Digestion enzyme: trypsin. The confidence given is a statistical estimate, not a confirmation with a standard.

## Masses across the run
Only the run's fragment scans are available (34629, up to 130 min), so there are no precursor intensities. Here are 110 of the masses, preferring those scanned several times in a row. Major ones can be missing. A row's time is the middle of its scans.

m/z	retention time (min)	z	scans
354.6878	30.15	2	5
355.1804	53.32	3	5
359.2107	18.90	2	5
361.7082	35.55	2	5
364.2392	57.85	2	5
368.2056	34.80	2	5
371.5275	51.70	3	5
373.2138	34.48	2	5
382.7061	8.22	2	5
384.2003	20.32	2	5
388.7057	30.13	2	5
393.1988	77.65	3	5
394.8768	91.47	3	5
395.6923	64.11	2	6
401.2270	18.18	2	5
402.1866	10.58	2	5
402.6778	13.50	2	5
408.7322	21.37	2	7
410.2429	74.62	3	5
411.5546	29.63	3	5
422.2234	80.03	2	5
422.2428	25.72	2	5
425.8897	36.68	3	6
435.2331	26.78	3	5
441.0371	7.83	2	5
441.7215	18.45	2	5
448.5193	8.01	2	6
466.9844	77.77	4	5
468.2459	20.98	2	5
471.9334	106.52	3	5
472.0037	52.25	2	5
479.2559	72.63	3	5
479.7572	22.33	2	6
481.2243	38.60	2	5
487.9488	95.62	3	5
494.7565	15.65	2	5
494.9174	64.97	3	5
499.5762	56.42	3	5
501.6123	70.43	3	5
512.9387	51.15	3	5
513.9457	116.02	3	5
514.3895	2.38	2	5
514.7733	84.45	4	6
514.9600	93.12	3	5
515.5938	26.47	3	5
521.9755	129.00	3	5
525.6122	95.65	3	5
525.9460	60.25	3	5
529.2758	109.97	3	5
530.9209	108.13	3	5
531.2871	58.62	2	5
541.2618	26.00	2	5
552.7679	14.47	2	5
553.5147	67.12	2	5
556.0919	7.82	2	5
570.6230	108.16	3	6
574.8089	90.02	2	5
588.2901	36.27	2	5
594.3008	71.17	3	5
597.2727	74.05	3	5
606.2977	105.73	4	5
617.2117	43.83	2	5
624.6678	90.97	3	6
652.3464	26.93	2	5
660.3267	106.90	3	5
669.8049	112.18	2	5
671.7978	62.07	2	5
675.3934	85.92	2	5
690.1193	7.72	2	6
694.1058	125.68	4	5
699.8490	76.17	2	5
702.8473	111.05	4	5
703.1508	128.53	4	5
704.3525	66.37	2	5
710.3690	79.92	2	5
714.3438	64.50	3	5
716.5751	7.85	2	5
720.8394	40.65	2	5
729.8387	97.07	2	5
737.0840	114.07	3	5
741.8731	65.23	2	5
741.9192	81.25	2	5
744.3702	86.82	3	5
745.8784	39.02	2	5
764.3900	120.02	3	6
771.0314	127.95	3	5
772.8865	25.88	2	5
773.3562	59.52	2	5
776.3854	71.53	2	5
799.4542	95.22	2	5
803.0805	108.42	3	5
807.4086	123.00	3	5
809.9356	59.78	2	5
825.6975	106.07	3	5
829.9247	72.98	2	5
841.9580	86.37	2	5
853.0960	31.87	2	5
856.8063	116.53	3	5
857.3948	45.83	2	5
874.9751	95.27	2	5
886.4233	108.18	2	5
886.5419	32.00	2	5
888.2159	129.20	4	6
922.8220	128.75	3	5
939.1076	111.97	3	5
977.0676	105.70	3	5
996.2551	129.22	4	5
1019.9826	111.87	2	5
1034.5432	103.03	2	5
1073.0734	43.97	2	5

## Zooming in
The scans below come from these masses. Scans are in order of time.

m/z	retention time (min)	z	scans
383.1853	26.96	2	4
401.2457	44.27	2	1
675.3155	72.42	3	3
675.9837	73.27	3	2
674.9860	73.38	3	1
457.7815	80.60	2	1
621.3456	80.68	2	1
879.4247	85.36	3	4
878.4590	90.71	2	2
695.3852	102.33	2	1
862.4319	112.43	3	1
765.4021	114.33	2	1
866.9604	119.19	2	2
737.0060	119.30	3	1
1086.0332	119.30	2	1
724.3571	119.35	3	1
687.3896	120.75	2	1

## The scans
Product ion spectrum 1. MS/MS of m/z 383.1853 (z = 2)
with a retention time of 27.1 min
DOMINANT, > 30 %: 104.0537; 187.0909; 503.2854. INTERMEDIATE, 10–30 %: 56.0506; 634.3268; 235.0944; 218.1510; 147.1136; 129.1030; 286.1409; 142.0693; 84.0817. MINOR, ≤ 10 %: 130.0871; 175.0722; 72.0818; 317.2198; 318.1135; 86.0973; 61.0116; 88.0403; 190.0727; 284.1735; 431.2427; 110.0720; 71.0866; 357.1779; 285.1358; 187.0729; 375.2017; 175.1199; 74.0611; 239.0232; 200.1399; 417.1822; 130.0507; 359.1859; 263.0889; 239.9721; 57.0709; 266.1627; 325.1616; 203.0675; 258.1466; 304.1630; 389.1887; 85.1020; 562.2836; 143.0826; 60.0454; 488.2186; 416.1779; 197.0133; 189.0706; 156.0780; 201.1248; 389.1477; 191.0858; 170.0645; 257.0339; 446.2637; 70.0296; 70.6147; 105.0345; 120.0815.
Fragment matches: 72.08 Imm-V; 84.08 Imm-K-NH3; 104.05 Imm-M; 129.10 y1-H2O; 130.09 y1-NH3; 147.11 y1; 187.07 int GE; 189.07 int MG; 200.14 y2-H2O; 201.12 y2-NH3; 218.15 y2; 235.09 a2; 263.09 b2; 286.14 int GEV; 317.22 y3; 318.11 int MGE; 357.18 int GEVA; 417.18 int MGEV; 446.26 y4; 503.29 y5; 634.33 y6
Peptide matches:
1. MMGEVAK	almost certain

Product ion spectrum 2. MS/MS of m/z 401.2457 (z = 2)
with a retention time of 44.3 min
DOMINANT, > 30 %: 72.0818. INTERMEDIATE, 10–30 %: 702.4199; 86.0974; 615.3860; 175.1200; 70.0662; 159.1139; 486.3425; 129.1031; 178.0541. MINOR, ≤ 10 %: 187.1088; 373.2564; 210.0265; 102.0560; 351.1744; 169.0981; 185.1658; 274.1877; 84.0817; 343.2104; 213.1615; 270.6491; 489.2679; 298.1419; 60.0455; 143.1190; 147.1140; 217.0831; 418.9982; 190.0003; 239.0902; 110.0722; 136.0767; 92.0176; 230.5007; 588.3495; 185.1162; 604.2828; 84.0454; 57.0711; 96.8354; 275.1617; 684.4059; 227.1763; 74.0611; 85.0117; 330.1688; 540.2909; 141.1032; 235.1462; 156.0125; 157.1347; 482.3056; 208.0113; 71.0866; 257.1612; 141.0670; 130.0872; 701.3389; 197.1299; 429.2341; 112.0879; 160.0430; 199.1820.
Fragment matches: 60.05 Imm-S; 72.08 Imm-V; 84.05 Imm-E-H2O; 86.10 Imm-L/I; 102.06 Imm-E; 112.09 Imm-R-NH3; 159.11 a2; 169.10 b2-H2O; 175.12 y1; 185.17 int LV-CO; 187.11 b2; 213.16 int LV; 217.08 int SE; 257.16 y2-NH3; 274.19 y2; 298.14 b3-H2O; 330.17 int SEL; 373.26 y3; 429.23 b4; 486.34 y4; 615.39 y5; 684.41 y6-H2O; 702.42 y6
Peptide matches:
1. VSELVVR	almost certain

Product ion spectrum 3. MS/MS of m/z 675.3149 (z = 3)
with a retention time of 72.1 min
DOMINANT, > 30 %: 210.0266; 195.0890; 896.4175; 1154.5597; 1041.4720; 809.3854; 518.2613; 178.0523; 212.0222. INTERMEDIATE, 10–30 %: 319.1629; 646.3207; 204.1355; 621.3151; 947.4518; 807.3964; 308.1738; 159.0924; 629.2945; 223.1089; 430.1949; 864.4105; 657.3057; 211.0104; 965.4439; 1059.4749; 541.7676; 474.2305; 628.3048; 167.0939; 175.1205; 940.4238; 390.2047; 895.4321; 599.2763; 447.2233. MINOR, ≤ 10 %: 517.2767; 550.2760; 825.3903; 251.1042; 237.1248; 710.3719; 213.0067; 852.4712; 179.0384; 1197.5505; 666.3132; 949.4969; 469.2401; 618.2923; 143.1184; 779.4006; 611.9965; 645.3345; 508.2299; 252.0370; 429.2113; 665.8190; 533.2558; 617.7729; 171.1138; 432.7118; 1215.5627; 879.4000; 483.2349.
Fragment matches: 143.12 a2; 159.09 Imm-W; 171.11 b2; 204.14 y2; 223.11 int YS-CO; 251.10 int YS; 319.16 y3; 429.21 y4-H2O; 430.19 y4-NH3; 432.71 b8++; 447.22 y4; 474.23 b9-H2O++; 483.23 b9++; 518.26 y5; 533.26 b5-NH3; 550.28 b5; 599.28 b11-H2O++; 621.32 b6; 629.29 y6-NH3; 646.32 y6; 779.40 a7; 807.40 b7; 809.39 y7; 864.41 b8; 879.40 y8-NH3; 896.42 y8; 947.45 b9-H2O; 1041.47 y9-H2O; 1059.47 y9; 1197.55 b11-H2O; 1215.56 b11
Peptide matches:
1. IGQHNAWGTYSYQAQN(+0.98)GK	almost certain

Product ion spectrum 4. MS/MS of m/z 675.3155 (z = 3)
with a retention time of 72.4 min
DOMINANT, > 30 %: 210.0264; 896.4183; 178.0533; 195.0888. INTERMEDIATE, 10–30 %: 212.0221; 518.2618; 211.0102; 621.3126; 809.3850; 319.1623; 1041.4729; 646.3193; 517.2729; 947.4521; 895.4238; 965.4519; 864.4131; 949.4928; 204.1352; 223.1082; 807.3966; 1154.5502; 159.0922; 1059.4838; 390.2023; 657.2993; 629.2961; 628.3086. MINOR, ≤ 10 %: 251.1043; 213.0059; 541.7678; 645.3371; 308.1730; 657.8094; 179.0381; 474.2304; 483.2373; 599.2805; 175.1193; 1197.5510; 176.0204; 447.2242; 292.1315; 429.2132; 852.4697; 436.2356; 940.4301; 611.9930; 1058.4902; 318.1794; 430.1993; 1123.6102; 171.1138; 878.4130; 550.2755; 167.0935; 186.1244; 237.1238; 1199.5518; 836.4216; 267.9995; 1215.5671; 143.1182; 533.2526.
Same precursor as scan 3 and at about the same time. The peaks in common include scan 3's y2, y3, y4, y5, y6, y7, y8 and y9.
Fragment matches: 143.12 a2; 159.09 Imm-W; 171.11 b2; 186.12 y2-H2O; 204.14 y2; 223.11 int YS-CO; 251.10 int YS; 292.13 int YQ; 319.16 y3; 429.21 y4-H2O; 430.20 y4-NH3; 436.24 b4; 447.22 y4; 474.23 b9-H2O++; 483.24 b9++; 518.26 y5; 533.25 b5-NH3; 550.28 b5; 599.28 b11-H2O++; 621.31 b6; 629.30 y6-NH3; 646.32 y6; 807.40 b7; 809.39 y7; 836.42 a8; 864.41 b8; 878.41 y8-H2O; 896.42 y8; 947.45 b9-H2O; 965.45 b9; 1041.47 y9-H2O; 1059.48 y9; 1197.55 b11-H2O; 1199.55 y11-H2O; 1215.57 b11
Peptide matches:
1. IGQHNAWGTYSYQAQN(+0.98)GK	almost certain

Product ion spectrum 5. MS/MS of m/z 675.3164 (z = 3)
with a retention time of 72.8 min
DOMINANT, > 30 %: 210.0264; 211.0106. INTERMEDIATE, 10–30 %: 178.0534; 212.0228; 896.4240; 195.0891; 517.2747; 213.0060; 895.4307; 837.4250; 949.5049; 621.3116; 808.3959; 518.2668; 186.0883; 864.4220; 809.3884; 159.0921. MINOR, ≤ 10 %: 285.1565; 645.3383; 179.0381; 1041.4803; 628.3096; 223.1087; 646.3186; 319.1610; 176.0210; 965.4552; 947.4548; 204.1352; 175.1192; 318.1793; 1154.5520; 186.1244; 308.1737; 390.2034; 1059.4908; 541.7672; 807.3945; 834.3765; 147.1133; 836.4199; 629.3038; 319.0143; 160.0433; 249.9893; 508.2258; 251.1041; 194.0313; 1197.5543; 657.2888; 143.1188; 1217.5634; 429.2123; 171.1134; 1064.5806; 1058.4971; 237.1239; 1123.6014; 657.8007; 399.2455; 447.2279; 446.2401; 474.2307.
Fragment matches: 143.12 a2; 147.11 y1; 159.09 Imm-W; 171.11 b2; 186.12 y2-H2O; 204.14 y2; 319.16 y3; 429.21 y4-H2O; 447.23 y4; 474.23 b9-H2O++; 508.23 int WGTY; 518.27 y5; 621.31 b6; 629.30 y6-NH3; 646.32 y6; 807.39 b7; 809.39 y7; 836.42 a8; 864.42 b8; 896.42 y8; 947.45 b9-H2O; 965.46 b9; 1041.48 y9-H2O; 1059.49 y9; 1197.55 b11-H2O; 1217.56 y11
Peptide matches:
1. IGQHNAWGTYSYQAQN(+0.98)GK	about even
2. IGQHNAWGTYSYQAQNGK picked at isotope +1	less likely
3. IGQHNAWGTYSYQ(+0.98)AQNGK	less likely

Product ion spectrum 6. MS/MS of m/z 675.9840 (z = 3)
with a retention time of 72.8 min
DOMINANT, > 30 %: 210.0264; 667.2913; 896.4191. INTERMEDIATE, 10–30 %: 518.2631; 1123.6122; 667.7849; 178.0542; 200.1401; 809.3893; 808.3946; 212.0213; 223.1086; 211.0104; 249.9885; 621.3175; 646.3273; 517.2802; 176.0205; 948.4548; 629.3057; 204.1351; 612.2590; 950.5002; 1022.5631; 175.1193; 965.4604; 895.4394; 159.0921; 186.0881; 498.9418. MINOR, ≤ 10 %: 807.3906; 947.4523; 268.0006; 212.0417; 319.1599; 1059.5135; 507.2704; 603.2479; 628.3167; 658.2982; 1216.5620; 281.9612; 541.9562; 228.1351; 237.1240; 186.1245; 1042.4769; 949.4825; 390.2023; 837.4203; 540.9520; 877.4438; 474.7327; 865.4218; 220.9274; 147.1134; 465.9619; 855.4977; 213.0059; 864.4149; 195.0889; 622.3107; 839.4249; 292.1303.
Fragment matches: 147.11 y1; 159.09 Imm-W; 186.12 y2-H2O; 204.14 y2; 319.16 y3; 518.26 y5; 621.32 b6; 646.33 y6; 807.39 b7; 808.39 b7 isotope; 809.39 y7; 864.41 b8; 865.42 b8 isotope; 896.42 y8; 947.45 b9-H2O; 948.45 b9-H2O isotope; 965.46 b9
Peptide matches:
1. IGQHNAWGTYSYQAQN(+0.98)GK picked at isotope +2	highly likely

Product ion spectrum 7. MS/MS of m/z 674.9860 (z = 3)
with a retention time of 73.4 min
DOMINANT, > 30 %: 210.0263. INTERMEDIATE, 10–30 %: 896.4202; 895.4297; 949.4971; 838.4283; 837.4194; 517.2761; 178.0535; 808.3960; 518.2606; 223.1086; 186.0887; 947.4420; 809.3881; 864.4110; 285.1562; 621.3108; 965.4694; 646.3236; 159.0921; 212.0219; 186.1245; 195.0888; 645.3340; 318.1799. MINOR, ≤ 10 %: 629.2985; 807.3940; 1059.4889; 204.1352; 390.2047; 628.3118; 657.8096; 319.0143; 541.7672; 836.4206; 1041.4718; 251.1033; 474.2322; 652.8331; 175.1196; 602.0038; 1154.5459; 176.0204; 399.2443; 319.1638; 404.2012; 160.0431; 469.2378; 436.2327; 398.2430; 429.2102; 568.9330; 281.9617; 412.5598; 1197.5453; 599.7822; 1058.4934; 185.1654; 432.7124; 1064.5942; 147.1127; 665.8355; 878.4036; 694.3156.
Against scan 3, this peptide measures about 0.99 Da lighter. The peaks in common include scan 3's b6, b7, b8, b8++ and y2. Shifted by that mass: that scan's y3 to 318.18, y5 to 517.28, y6 to 645.33, y7 to 808.40, y8 to 895.43.
Fragment matches: 147.11 y1; 159.09 Imm-W; 186.12 y2-H2O; 204.14 y2; 318.18 y3; 404.20 b7++; 429.21 y4-NH3; 432.71 b8++; 436.23 b4; 474.23 b9-H2O++; 517.28 y5; 599.78 y11-H2O++; 621.31 b6; 628.31 y6-NH3; 645.33 y6; 807.39 b7; 808.40 y7; 864.41 b8; 878.40 y8-NH3; 895.43 y8; 947.44 b9-H2O; 965.47 b9; 1041.47 y9-NH3; 1058.49 y9; 1197.55 b11-H2O
Peptide matches:
1. IGQHNAWGTYSYQAQNGK	almost certain
Another precursor seems to contribute: ANVILPGAAYTEK, 2+, precursor 673.87. Ions: 186.09 b2; 285.16 b3; 398.24 b4; 836.42 y8; 949.50 y9

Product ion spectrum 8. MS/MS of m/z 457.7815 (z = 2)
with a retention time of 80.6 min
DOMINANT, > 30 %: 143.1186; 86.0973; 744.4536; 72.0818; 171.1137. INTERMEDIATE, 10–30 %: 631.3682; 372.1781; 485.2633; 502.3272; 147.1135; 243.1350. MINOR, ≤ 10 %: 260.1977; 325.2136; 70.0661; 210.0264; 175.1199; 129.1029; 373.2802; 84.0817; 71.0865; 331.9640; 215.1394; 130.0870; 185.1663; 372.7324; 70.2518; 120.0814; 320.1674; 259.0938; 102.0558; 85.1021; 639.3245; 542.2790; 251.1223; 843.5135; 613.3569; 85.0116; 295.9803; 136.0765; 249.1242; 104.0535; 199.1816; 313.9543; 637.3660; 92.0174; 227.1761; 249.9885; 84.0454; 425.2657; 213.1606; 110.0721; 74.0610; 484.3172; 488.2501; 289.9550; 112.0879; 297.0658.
Fragment matches: 72.08 Imm-V; 84.05 Imm-E-H2O; 84.08 Imm-K-NH3; 86.10 Imm-L/I; 102.06 Imm-E; 129.10 y1-H2O; 130.09 y1-NH3; 143.12 a2; 147.11 y1; 171.11 b2; 185.17 int VI-CO; 199.18 int LI-CO; 213.16 int VI; 215.14 int IE-CO; 227.18 int LI; 243.14 int IE; 259.09 int EE; 260.20 y2; 372.18 int IEE; 372.73 y6++; 373.28 y3; 484.32 y4-H2O; 485.26 int IEEL; 502.33 y4; 542.28 b5; 613.36 y5-H2O; 631.37 y5; 637.37 b6-H2O; 744.45 y6; 843.51 y7
Peptide matches:
1. AVIEELIK	almost certain

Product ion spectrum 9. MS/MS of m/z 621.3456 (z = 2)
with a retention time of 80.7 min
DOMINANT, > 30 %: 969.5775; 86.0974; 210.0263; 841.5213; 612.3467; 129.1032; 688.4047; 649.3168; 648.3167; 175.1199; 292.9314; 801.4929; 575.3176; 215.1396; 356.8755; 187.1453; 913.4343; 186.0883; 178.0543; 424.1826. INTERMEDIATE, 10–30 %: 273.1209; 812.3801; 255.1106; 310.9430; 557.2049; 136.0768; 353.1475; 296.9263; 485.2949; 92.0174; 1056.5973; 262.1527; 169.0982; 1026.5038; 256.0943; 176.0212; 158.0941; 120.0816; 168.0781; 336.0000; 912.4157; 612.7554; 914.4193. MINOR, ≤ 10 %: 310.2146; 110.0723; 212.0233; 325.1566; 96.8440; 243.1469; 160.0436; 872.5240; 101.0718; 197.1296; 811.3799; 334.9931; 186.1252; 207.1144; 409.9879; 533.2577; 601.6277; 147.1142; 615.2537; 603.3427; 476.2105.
Fragment matches: 86.10 Imm-L/I; 101.07 a1; 158.09 a2; 168.08 b2-H2O; 169.10 int PA; 175.12 y1; 186.09 b2; 255.11 b3-H2O; 256.09 b3-NH3; 273.12 b3; 353.15 b4-NH3; 424.18 b5-NH3; 485.29 y9++; 575.32 y5; 612.35 p-H2O++; 688.40 y6; 801.49 y7; 872.52 y8; 969.58 y9
Peptide matches:
1. QGSPALLSEIAR	almost certain

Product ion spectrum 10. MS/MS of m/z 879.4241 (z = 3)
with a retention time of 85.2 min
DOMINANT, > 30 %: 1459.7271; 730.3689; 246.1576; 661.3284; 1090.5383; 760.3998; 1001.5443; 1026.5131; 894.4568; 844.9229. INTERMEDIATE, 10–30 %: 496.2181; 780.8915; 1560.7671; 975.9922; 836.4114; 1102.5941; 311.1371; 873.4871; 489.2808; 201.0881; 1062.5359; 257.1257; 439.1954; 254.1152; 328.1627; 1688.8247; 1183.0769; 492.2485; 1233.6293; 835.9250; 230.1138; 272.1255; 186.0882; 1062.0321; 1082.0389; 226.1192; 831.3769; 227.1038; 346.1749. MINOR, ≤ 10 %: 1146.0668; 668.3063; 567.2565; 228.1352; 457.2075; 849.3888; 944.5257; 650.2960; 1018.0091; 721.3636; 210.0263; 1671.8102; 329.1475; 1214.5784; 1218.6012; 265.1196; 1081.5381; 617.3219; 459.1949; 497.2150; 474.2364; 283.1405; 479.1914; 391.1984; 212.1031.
Fragment matches: 186.09 int GQ; 201.09 b2; 212.10 int QT-H2O; 227.10 int PE; 228.14 int VQ; 230.11 int QT; 246.16 y2; 254.12 b3-H2O; 257.13 int AGQ; 265.12 int TY; 272.13 b3; 311.14 b4-H2O; 328.16 int AAGQ; 329.15 b4; 391.20 int YVQ; 439.20 b5-H2O; 457.21 b5; 459.19 int TPEM; 489.28 y4; 492.25 int TYVQ; 496.22 b6-H2O; 567.26 b7-H2O; 617.32 y12++; 661.33 y6; 668.31 b8-H2O; 721.36 y14-H2O++; 730.37 y14++; 760.40 y7; 780.89 y15++; 835.93 y16-H2O++; 836.41 y16-NH3++; 844.92 y16++; 873.49 y8; 894.46 y17++; 944.53 y9; 975.99 y18++; 1001.54 y10; 1018.01 y19-NH3++; 1026.51 y19++; 1062.03 y20++; 1062.54 y20++ isotope; 1081.54 y21-H2O++; 1082.04 y21-NH3++; 1090.54 y21++; 1102.59 y11; 1146.07 y22-NH3++; 1183.08 y23++; 1218.60 y24++; 1233.63 y12; 1459.73 y14; 1560.77 y15; 1671.81 y16-NH3; 1688.82 y16
Peptide matches:
1. EAAGQGATYVQTPEMTGAIVGDKDAR	almost certain

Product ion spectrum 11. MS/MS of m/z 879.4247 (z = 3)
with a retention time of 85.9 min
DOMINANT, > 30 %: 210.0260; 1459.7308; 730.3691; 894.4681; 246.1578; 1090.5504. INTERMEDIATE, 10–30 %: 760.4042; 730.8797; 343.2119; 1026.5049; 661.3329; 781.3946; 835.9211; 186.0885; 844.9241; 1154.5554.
Same precursor as scan 10. Shared peaks include that scan's y6, y7, y14, y14++, y16++, y17++, y19++ and y21++.
Fragment matches: 186.09 int GQ; 246.16 y2; 661.33 y6; 730.37 y14++; 760.40 y7; 835.92 y16-H2O++; 844.92 y16++; 894.47 y17++; 1026.50 y19++; 1090.55 y21++; 1154.56 y22++; 1459.73 y14
Peptide matches:
1. EAAGQGATYVQTPEMTGAIVGDKDAR	highly likely

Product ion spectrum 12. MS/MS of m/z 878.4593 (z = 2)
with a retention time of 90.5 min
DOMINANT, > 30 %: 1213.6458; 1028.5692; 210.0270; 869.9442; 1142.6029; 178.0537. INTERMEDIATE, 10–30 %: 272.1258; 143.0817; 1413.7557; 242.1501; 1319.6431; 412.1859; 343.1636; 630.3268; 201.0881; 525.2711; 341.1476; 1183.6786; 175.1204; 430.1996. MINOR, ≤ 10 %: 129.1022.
Fragment matches: 129.10 y1-H2O; 143.08 b2; 201.09 int AE; 272.13 b3; 343.16 b4; 412.19 b5-H2O; 430.20 b5; 525.27 b6-H2O; 869.94 p-NH3++; 1028.57 y9; 1142.60 y10; 1213.65 y11; 1413.76 y13
Peptide matches:
1. AAEASIANPLIDENSIK	highly likely

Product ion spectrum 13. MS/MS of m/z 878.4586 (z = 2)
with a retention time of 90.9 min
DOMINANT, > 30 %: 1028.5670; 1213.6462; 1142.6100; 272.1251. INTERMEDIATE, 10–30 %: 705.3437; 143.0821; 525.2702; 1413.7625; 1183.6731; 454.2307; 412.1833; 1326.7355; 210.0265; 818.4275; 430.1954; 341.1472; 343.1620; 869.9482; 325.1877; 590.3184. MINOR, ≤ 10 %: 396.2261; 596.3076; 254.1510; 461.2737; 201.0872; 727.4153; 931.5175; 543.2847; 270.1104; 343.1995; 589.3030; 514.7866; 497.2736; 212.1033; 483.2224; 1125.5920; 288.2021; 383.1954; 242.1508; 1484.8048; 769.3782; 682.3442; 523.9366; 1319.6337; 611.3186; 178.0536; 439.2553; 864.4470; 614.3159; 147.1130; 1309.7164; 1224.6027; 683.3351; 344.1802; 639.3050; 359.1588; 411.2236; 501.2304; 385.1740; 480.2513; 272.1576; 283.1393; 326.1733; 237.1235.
Same precursor as scan 12 and at about the same time. Recurring here: that scan's b2, b3, b4, b5, y9, y10, y11 and y13.
Fragment matches: 143.08 b2; 147.11 y1; 201.09 int AE; 212.10 int NP; 272.13 b3; 283.14 int ANP; 325.19 int NPL; 343.16 b4; 343.20 int ASIA; 359.16 int AEAS; 396.23 int IANP; 412.18 b5-H2O; 430.20 b5; 439.26 int PLID; 461.27 y4; 514.79 y9++; 525.27 b6-H2O; 543.28 b6; 590.32 y5; 596.31 b7-H2O; 614.32 b7; 682.34 int PLIDEN; 705.34 y6; 818.43 y7; 869.95 p-NH3++; 931.52 y8; 1028.57 y9; 1125.59 y10-NH3; 1142.61 y10; 1213.65 y11; 1309.72 y12-NH3; 1326.74 y12; 1413.76 y13; 1484.80 y14
Peptide matches:
1. AAEASIANPLIDENSIK	almost certain

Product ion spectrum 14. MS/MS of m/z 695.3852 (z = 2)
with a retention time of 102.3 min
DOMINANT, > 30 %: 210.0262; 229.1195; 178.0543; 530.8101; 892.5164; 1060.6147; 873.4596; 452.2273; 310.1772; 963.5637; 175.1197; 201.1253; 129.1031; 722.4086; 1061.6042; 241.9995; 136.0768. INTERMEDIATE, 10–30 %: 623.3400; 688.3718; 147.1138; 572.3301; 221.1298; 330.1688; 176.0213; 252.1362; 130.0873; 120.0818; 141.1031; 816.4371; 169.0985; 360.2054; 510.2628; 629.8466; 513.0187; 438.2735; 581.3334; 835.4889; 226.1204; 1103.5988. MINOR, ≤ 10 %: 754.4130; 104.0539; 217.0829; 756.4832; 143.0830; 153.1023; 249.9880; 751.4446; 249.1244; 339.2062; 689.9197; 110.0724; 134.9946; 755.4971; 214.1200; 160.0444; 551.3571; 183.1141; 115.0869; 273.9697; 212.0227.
Fragment matches: 129.10 y1-H2O; 130.09 y1-NH3; 136.08 Imm-Y; 141.10 int PA-CO; 147.11 y1; 169.10 int PA; 201.13 a2; 217.08 int DT; 226.12 int PAG; 229.12 b2; 310.18 y2; 330.17 b3; 339.21 int PAGL; 438.27 int PAGLV; 510.26 y4; 530.81 y10++; 551.36 int PAGLVI; 572.33 y11-H2O++; 581.33 y11++; 623.34 y5; 629.85 y12-H2O++; 722.41 y6; 835.49 y7; 892.52 y8; 963.56 y9; 1060.61 y10
Peptide matches:
1. LDTPAGLVIAEYK	almost certain

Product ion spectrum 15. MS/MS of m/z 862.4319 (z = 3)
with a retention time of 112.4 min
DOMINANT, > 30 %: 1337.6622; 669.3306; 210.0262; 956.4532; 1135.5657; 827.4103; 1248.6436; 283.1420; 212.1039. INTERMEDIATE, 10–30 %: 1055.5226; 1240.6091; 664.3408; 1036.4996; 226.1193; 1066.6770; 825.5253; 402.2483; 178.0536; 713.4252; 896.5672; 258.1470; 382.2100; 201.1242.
Fragment matches: 212.10 int PGG; 226.12 b3-H2O; 283.14 int PGGA; 382.21 int PGGAV; 402.25 y3; 664.34 y5; 669.33 y12++; 827.41 y6; 956.45 y7; 1036.50 b10; 1055.52 y8; 1135.57 b11; 1240.61 y11; 1248.64 b12; 1337.66 y12
Peptide matches:
1. ATAYETGKVDVLPGGAVEYFDVQR	highly likely

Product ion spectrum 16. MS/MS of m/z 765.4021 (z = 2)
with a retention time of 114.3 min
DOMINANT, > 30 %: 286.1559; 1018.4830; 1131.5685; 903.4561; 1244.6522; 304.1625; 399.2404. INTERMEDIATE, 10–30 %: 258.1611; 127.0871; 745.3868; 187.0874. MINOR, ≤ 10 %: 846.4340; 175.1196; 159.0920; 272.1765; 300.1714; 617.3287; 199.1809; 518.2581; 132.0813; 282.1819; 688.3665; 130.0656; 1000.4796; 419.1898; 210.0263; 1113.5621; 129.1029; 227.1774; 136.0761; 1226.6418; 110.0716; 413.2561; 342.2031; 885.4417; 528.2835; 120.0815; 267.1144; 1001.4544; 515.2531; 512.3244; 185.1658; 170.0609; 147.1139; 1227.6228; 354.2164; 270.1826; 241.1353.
Fragment matches: no assignments
Peptide matches: unknown

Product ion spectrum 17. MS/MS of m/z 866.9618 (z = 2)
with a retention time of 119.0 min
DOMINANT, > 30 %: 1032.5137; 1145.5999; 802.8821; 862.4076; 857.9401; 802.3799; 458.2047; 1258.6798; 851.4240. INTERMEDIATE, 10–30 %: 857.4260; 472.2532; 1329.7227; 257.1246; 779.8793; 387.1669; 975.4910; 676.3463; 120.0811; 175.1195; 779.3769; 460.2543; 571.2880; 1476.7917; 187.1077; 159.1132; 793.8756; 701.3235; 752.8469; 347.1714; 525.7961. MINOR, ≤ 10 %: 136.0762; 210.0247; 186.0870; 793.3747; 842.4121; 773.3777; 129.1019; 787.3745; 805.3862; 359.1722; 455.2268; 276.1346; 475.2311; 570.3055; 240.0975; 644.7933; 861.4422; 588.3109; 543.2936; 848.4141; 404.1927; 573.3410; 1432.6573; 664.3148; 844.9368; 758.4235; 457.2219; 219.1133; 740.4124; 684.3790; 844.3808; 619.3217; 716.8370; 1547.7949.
Fragment matches: 120.08 Imm-F; 175.12 y1; 186.09 b2; 219.11 int AF; 240.10 b3-NH3; 257.12 b3; 276.13 int GAF; 347.17 int GAFA; 387.17 b4-NH3; 404.19 b4; 455.23 y4-NH3; 457.22 b5-H2O; 458.20 b5-NH3; 472.25 y4; 475.23 b5; 570.31 b6-H2O; 571.29 b6-NH3; 588.31 b6; 619.32 y5; 676.35 y6; 684.38 b7-NH3; 740.41 b8-H2O; 758.42 b8; 787.37 y7-H2O; 805.39 y7; 857.94 p-H2O++; 862.41 y8; 975.49 y9; 1032.51 y10; 1145.60 y11; 1258.68 y12; 1329.72 y13; 1476.79 y14
Peptide matches:
1. QGAFALLGLGEGFPAER	highly likely

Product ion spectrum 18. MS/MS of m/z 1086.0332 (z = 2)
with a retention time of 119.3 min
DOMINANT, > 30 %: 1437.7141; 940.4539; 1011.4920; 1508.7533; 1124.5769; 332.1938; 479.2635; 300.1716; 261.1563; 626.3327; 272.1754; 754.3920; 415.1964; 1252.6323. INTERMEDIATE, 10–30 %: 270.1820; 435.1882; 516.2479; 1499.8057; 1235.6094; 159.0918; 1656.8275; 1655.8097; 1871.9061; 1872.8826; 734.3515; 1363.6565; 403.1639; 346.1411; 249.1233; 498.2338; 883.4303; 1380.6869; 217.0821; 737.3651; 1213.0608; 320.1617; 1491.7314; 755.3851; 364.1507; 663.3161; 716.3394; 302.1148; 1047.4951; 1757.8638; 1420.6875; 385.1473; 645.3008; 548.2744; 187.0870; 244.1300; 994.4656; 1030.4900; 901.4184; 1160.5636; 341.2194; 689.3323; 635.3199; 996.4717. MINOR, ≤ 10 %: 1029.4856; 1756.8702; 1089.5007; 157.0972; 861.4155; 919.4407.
Fragment matches: 159.09 Imm-W; 217.08 int DT; 244.13 y2-NH3; 249.12 int TF; 261.16 y2; 272.18 a2; 300.17 b2; 302.11 int WD; 320.16 int TFA; 332.19 y3; 346.14 int DTF-H2O; 364.15 int DTF; 403.16 int WDT; 415.20 b3; 435.19 int DTFA; 479.26 y4; 498.23 b4-H2O; 516.25 b4; 626.33 y5; 635.32 a5; 645.30 b5-H2O; 663.32 b5; 716.34 b6-H2O; 734.35 b6; 737.37 y6-NH3; 754.39 y6; 883.43 y7; 901.42 b8-H2O; 919.44 b8; 940.45 y8; 994.47 y9-NH3; 1011.49 y9; 1029.49 y18++; 1047.50 b9; 1124.58 y10; 1160.56 b10; 1235.61 y11-NH3; 1252.63 y11; 1363.66 y12-NH3; 1380.69 y12; 1420.69 y13-NH3; 1437.71 y13; 1491.73 y14-NH3; 1508.75 y14; 1655.81 y15; 1756.87 y16; 1757.86 y16 isotope; 1871.91 y17
Peptide matches:
1. LWDTFAGQQLAGEQFFANK	almost certain

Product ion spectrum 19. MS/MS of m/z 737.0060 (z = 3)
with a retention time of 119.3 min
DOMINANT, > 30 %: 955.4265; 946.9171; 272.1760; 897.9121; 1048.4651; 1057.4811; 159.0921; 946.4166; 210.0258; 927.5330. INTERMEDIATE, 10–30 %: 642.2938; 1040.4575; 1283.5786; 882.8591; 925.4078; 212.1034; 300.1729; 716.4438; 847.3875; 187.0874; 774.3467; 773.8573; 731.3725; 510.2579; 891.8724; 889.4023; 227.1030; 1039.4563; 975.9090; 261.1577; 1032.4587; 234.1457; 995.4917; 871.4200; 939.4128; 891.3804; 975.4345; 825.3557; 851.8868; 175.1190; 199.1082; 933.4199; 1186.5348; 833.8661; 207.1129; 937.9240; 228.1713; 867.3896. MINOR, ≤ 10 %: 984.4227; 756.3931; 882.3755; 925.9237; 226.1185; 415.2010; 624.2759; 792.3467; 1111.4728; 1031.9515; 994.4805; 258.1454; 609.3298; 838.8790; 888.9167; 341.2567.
Fragment matches: no assignments
Peptide matches: not identified

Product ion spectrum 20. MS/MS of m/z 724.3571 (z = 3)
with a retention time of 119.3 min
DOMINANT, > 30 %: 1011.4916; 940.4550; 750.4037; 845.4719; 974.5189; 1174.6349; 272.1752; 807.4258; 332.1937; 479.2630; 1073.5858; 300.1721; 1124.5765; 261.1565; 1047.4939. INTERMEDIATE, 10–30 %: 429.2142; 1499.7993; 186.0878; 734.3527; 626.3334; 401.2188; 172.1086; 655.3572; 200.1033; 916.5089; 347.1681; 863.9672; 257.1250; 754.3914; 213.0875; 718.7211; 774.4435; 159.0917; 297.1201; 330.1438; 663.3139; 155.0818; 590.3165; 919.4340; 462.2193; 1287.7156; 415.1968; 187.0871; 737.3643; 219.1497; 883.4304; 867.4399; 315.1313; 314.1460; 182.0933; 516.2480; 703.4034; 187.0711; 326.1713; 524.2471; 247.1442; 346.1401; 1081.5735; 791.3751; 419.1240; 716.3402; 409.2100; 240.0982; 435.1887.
The same neutral mass as scan 18, in a different charge state and at about the same time. Recurring here: scan 18's y3, y4, y5, y6, y7, y8, y9 and y10.
Fragment matches: 159.09 Imm-W; 186.09 int GQ; 187.07 int GE; 257.13 int QQ; 261.16 y2; 272.18 a2; 297.12 int GEQ-H2O; 300.17 b2; 314.15 int GQQ; 315.13 int GEQ; 332.19 y3; 415.20 b3; 435.19 int DTFA; 462.22 y8-NH3++; 479.26 y4; 516.25 b4; 626.33 y5; 663.31 b5; 716.34 b6-H2O; 734.35 b6; 737.36 y6-NH3; 754.39 y6; 791.38 b7; 883.43 y7; 919.43 b8; 940.46 y8; 1011.49 y9; 1047.49 b9; 1124.58 y10
Peptide matches:
1. LWDTFAGQQLAGEQFFANK	almost certain
Another precursor seems to contribute: QAFVLNPDLTVEAALKDAEK, 3+, precursor 724.72. Ions: 200.10 b2; 590.32 y5; 703.40 y6; 774.44 y7; 845.47 y8; 974.52 y9; 1073.59 y10; 1174.63 y11; 1287.72 y12; 1499.80 y14

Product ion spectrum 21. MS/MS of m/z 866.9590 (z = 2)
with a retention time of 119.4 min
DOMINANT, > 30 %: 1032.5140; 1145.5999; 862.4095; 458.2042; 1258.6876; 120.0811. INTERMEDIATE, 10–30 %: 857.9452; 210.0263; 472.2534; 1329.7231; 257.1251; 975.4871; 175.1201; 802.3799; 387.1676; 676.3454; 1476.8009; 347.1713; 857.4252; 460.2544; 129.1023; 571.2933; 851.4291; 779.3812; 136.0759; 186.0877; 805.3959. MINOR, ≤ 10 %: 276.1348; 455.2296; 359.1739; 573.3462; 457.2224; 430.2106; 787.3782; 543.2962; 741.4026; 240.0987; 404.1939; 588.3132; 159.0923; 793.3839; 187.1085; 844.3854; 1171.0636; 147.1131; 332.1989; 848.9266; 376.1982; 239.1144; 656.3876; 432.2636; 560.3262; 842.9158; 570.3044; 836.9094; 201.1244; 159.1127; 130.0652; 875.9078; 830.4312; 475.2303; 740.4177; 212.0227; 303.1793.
The same precursor as scan 17 and at about the same time. Shared peaks include that scan's y7, y8, y9, y10, y11, y12, y13 and y14.
Fragment matches: 120.08 Imm-F; 175.12 y1; 186.09 b2; 239.11 b3-H2O; 240.10 b3-NH3; 257.13 b3; 276.13 int GAF; 332.20 int FAL; 347.17 int GAFA; 376.20 a4; 387.17 b4-NH3; 404.19 b4; 455.23 y4-NH3; 457.22 b5-H2O; 458.20 b5-NH3; 472.25 y4; 475.23 b5; 570.30 b6-H2O; 571.29 b6-NH3; 588.31 b6; 676.35 y6; 740.42 b8-H2O; 741.40 b8-NH3; 787.38 y7-H2O; 805.40 y7; 857.95 p-H2O++; 862.41 y8; 975.49 y9; 1032.51 y10; 1145.60 y11; 1258.69 y12; 1329.72 y13; 1476.80 y14
Peptide matches:
1. QGAFALLGLGEGFPAER	almost certain

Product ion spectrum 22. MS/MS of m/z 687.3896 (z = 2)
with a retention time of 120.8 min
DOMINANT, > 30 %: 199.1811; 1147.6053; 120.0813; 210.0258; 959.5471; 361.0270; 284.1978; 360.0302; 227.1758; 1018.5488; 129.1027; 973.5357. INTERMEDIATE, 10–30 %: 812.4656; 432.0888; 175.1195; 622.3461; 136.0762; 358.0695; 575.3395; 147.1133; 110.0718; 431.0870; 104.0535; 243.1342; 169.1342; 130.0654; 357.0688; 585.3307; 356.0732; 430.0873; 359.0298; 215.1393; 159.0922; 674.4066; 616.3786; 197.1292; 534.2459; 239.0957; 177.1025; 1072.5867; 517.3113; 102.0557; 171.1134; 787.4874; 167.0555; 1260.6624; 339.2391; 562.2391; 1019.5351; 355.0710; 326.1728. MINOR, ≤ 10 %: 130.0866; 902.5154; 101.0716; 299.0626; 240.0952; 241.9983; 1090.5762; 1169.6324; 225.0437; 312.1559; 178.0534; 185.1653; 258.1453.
Fragment matches: 102.06 Imm-E; 104.05 Imm-M; 129.10 y1-H2O; 130.09 y1-NH3; 147.11 y1; 199.18 a2; 227.18 b2; 258.15 y2-H2O; 284.20 b3; 575.34 y5; 622.35 y12-NH3++; 674.41 y6; 787.49 y7; 902.52 y8; 959.55 y9; 1072.59 y10-H2O; 1090.58 y10; 1147.61 y11; 1260.66 y12
Peptide matches:
1. ILGMGDIVSLVEK	almost certain

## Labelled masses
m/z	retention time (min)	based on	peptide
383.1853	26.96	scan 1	MMGEVAK
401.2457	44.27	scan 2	VSELVVR
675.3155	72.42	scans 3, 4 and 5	IGQHNAWGTYSYQAQN(+0.98)GK
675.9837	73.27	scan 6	IGQHNAWGTYSYQAQN(+0.98)GK picked at isotope +2
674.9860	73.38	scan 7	IGQHNAWGTYSYQAQNGK
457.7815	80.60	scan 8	AVIEELIK
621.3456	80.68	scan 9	QGSPALLSEIAR
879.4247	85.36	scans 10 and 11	EAAGQGATYVQTPEMTGAIVGDKDAR
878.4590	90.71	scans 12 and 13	AAEASIANPLIDENSIK
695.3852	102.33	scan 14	LDTPAGLVIAEYK
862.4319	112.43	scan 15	ATAYETGKVDVLPGGAVEYFDVQR
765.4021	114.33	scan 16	not assigned
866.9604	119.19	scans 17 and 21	QGAFALLGLGEGFPAER
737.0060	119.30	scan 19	not assigned
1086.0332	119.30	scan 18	LWDTFAGQQLAGEQFFANK
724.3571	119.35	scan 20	LWDTFAGQQLAGEQFFANK
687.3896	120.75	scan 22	ILGMGDIVSLVEK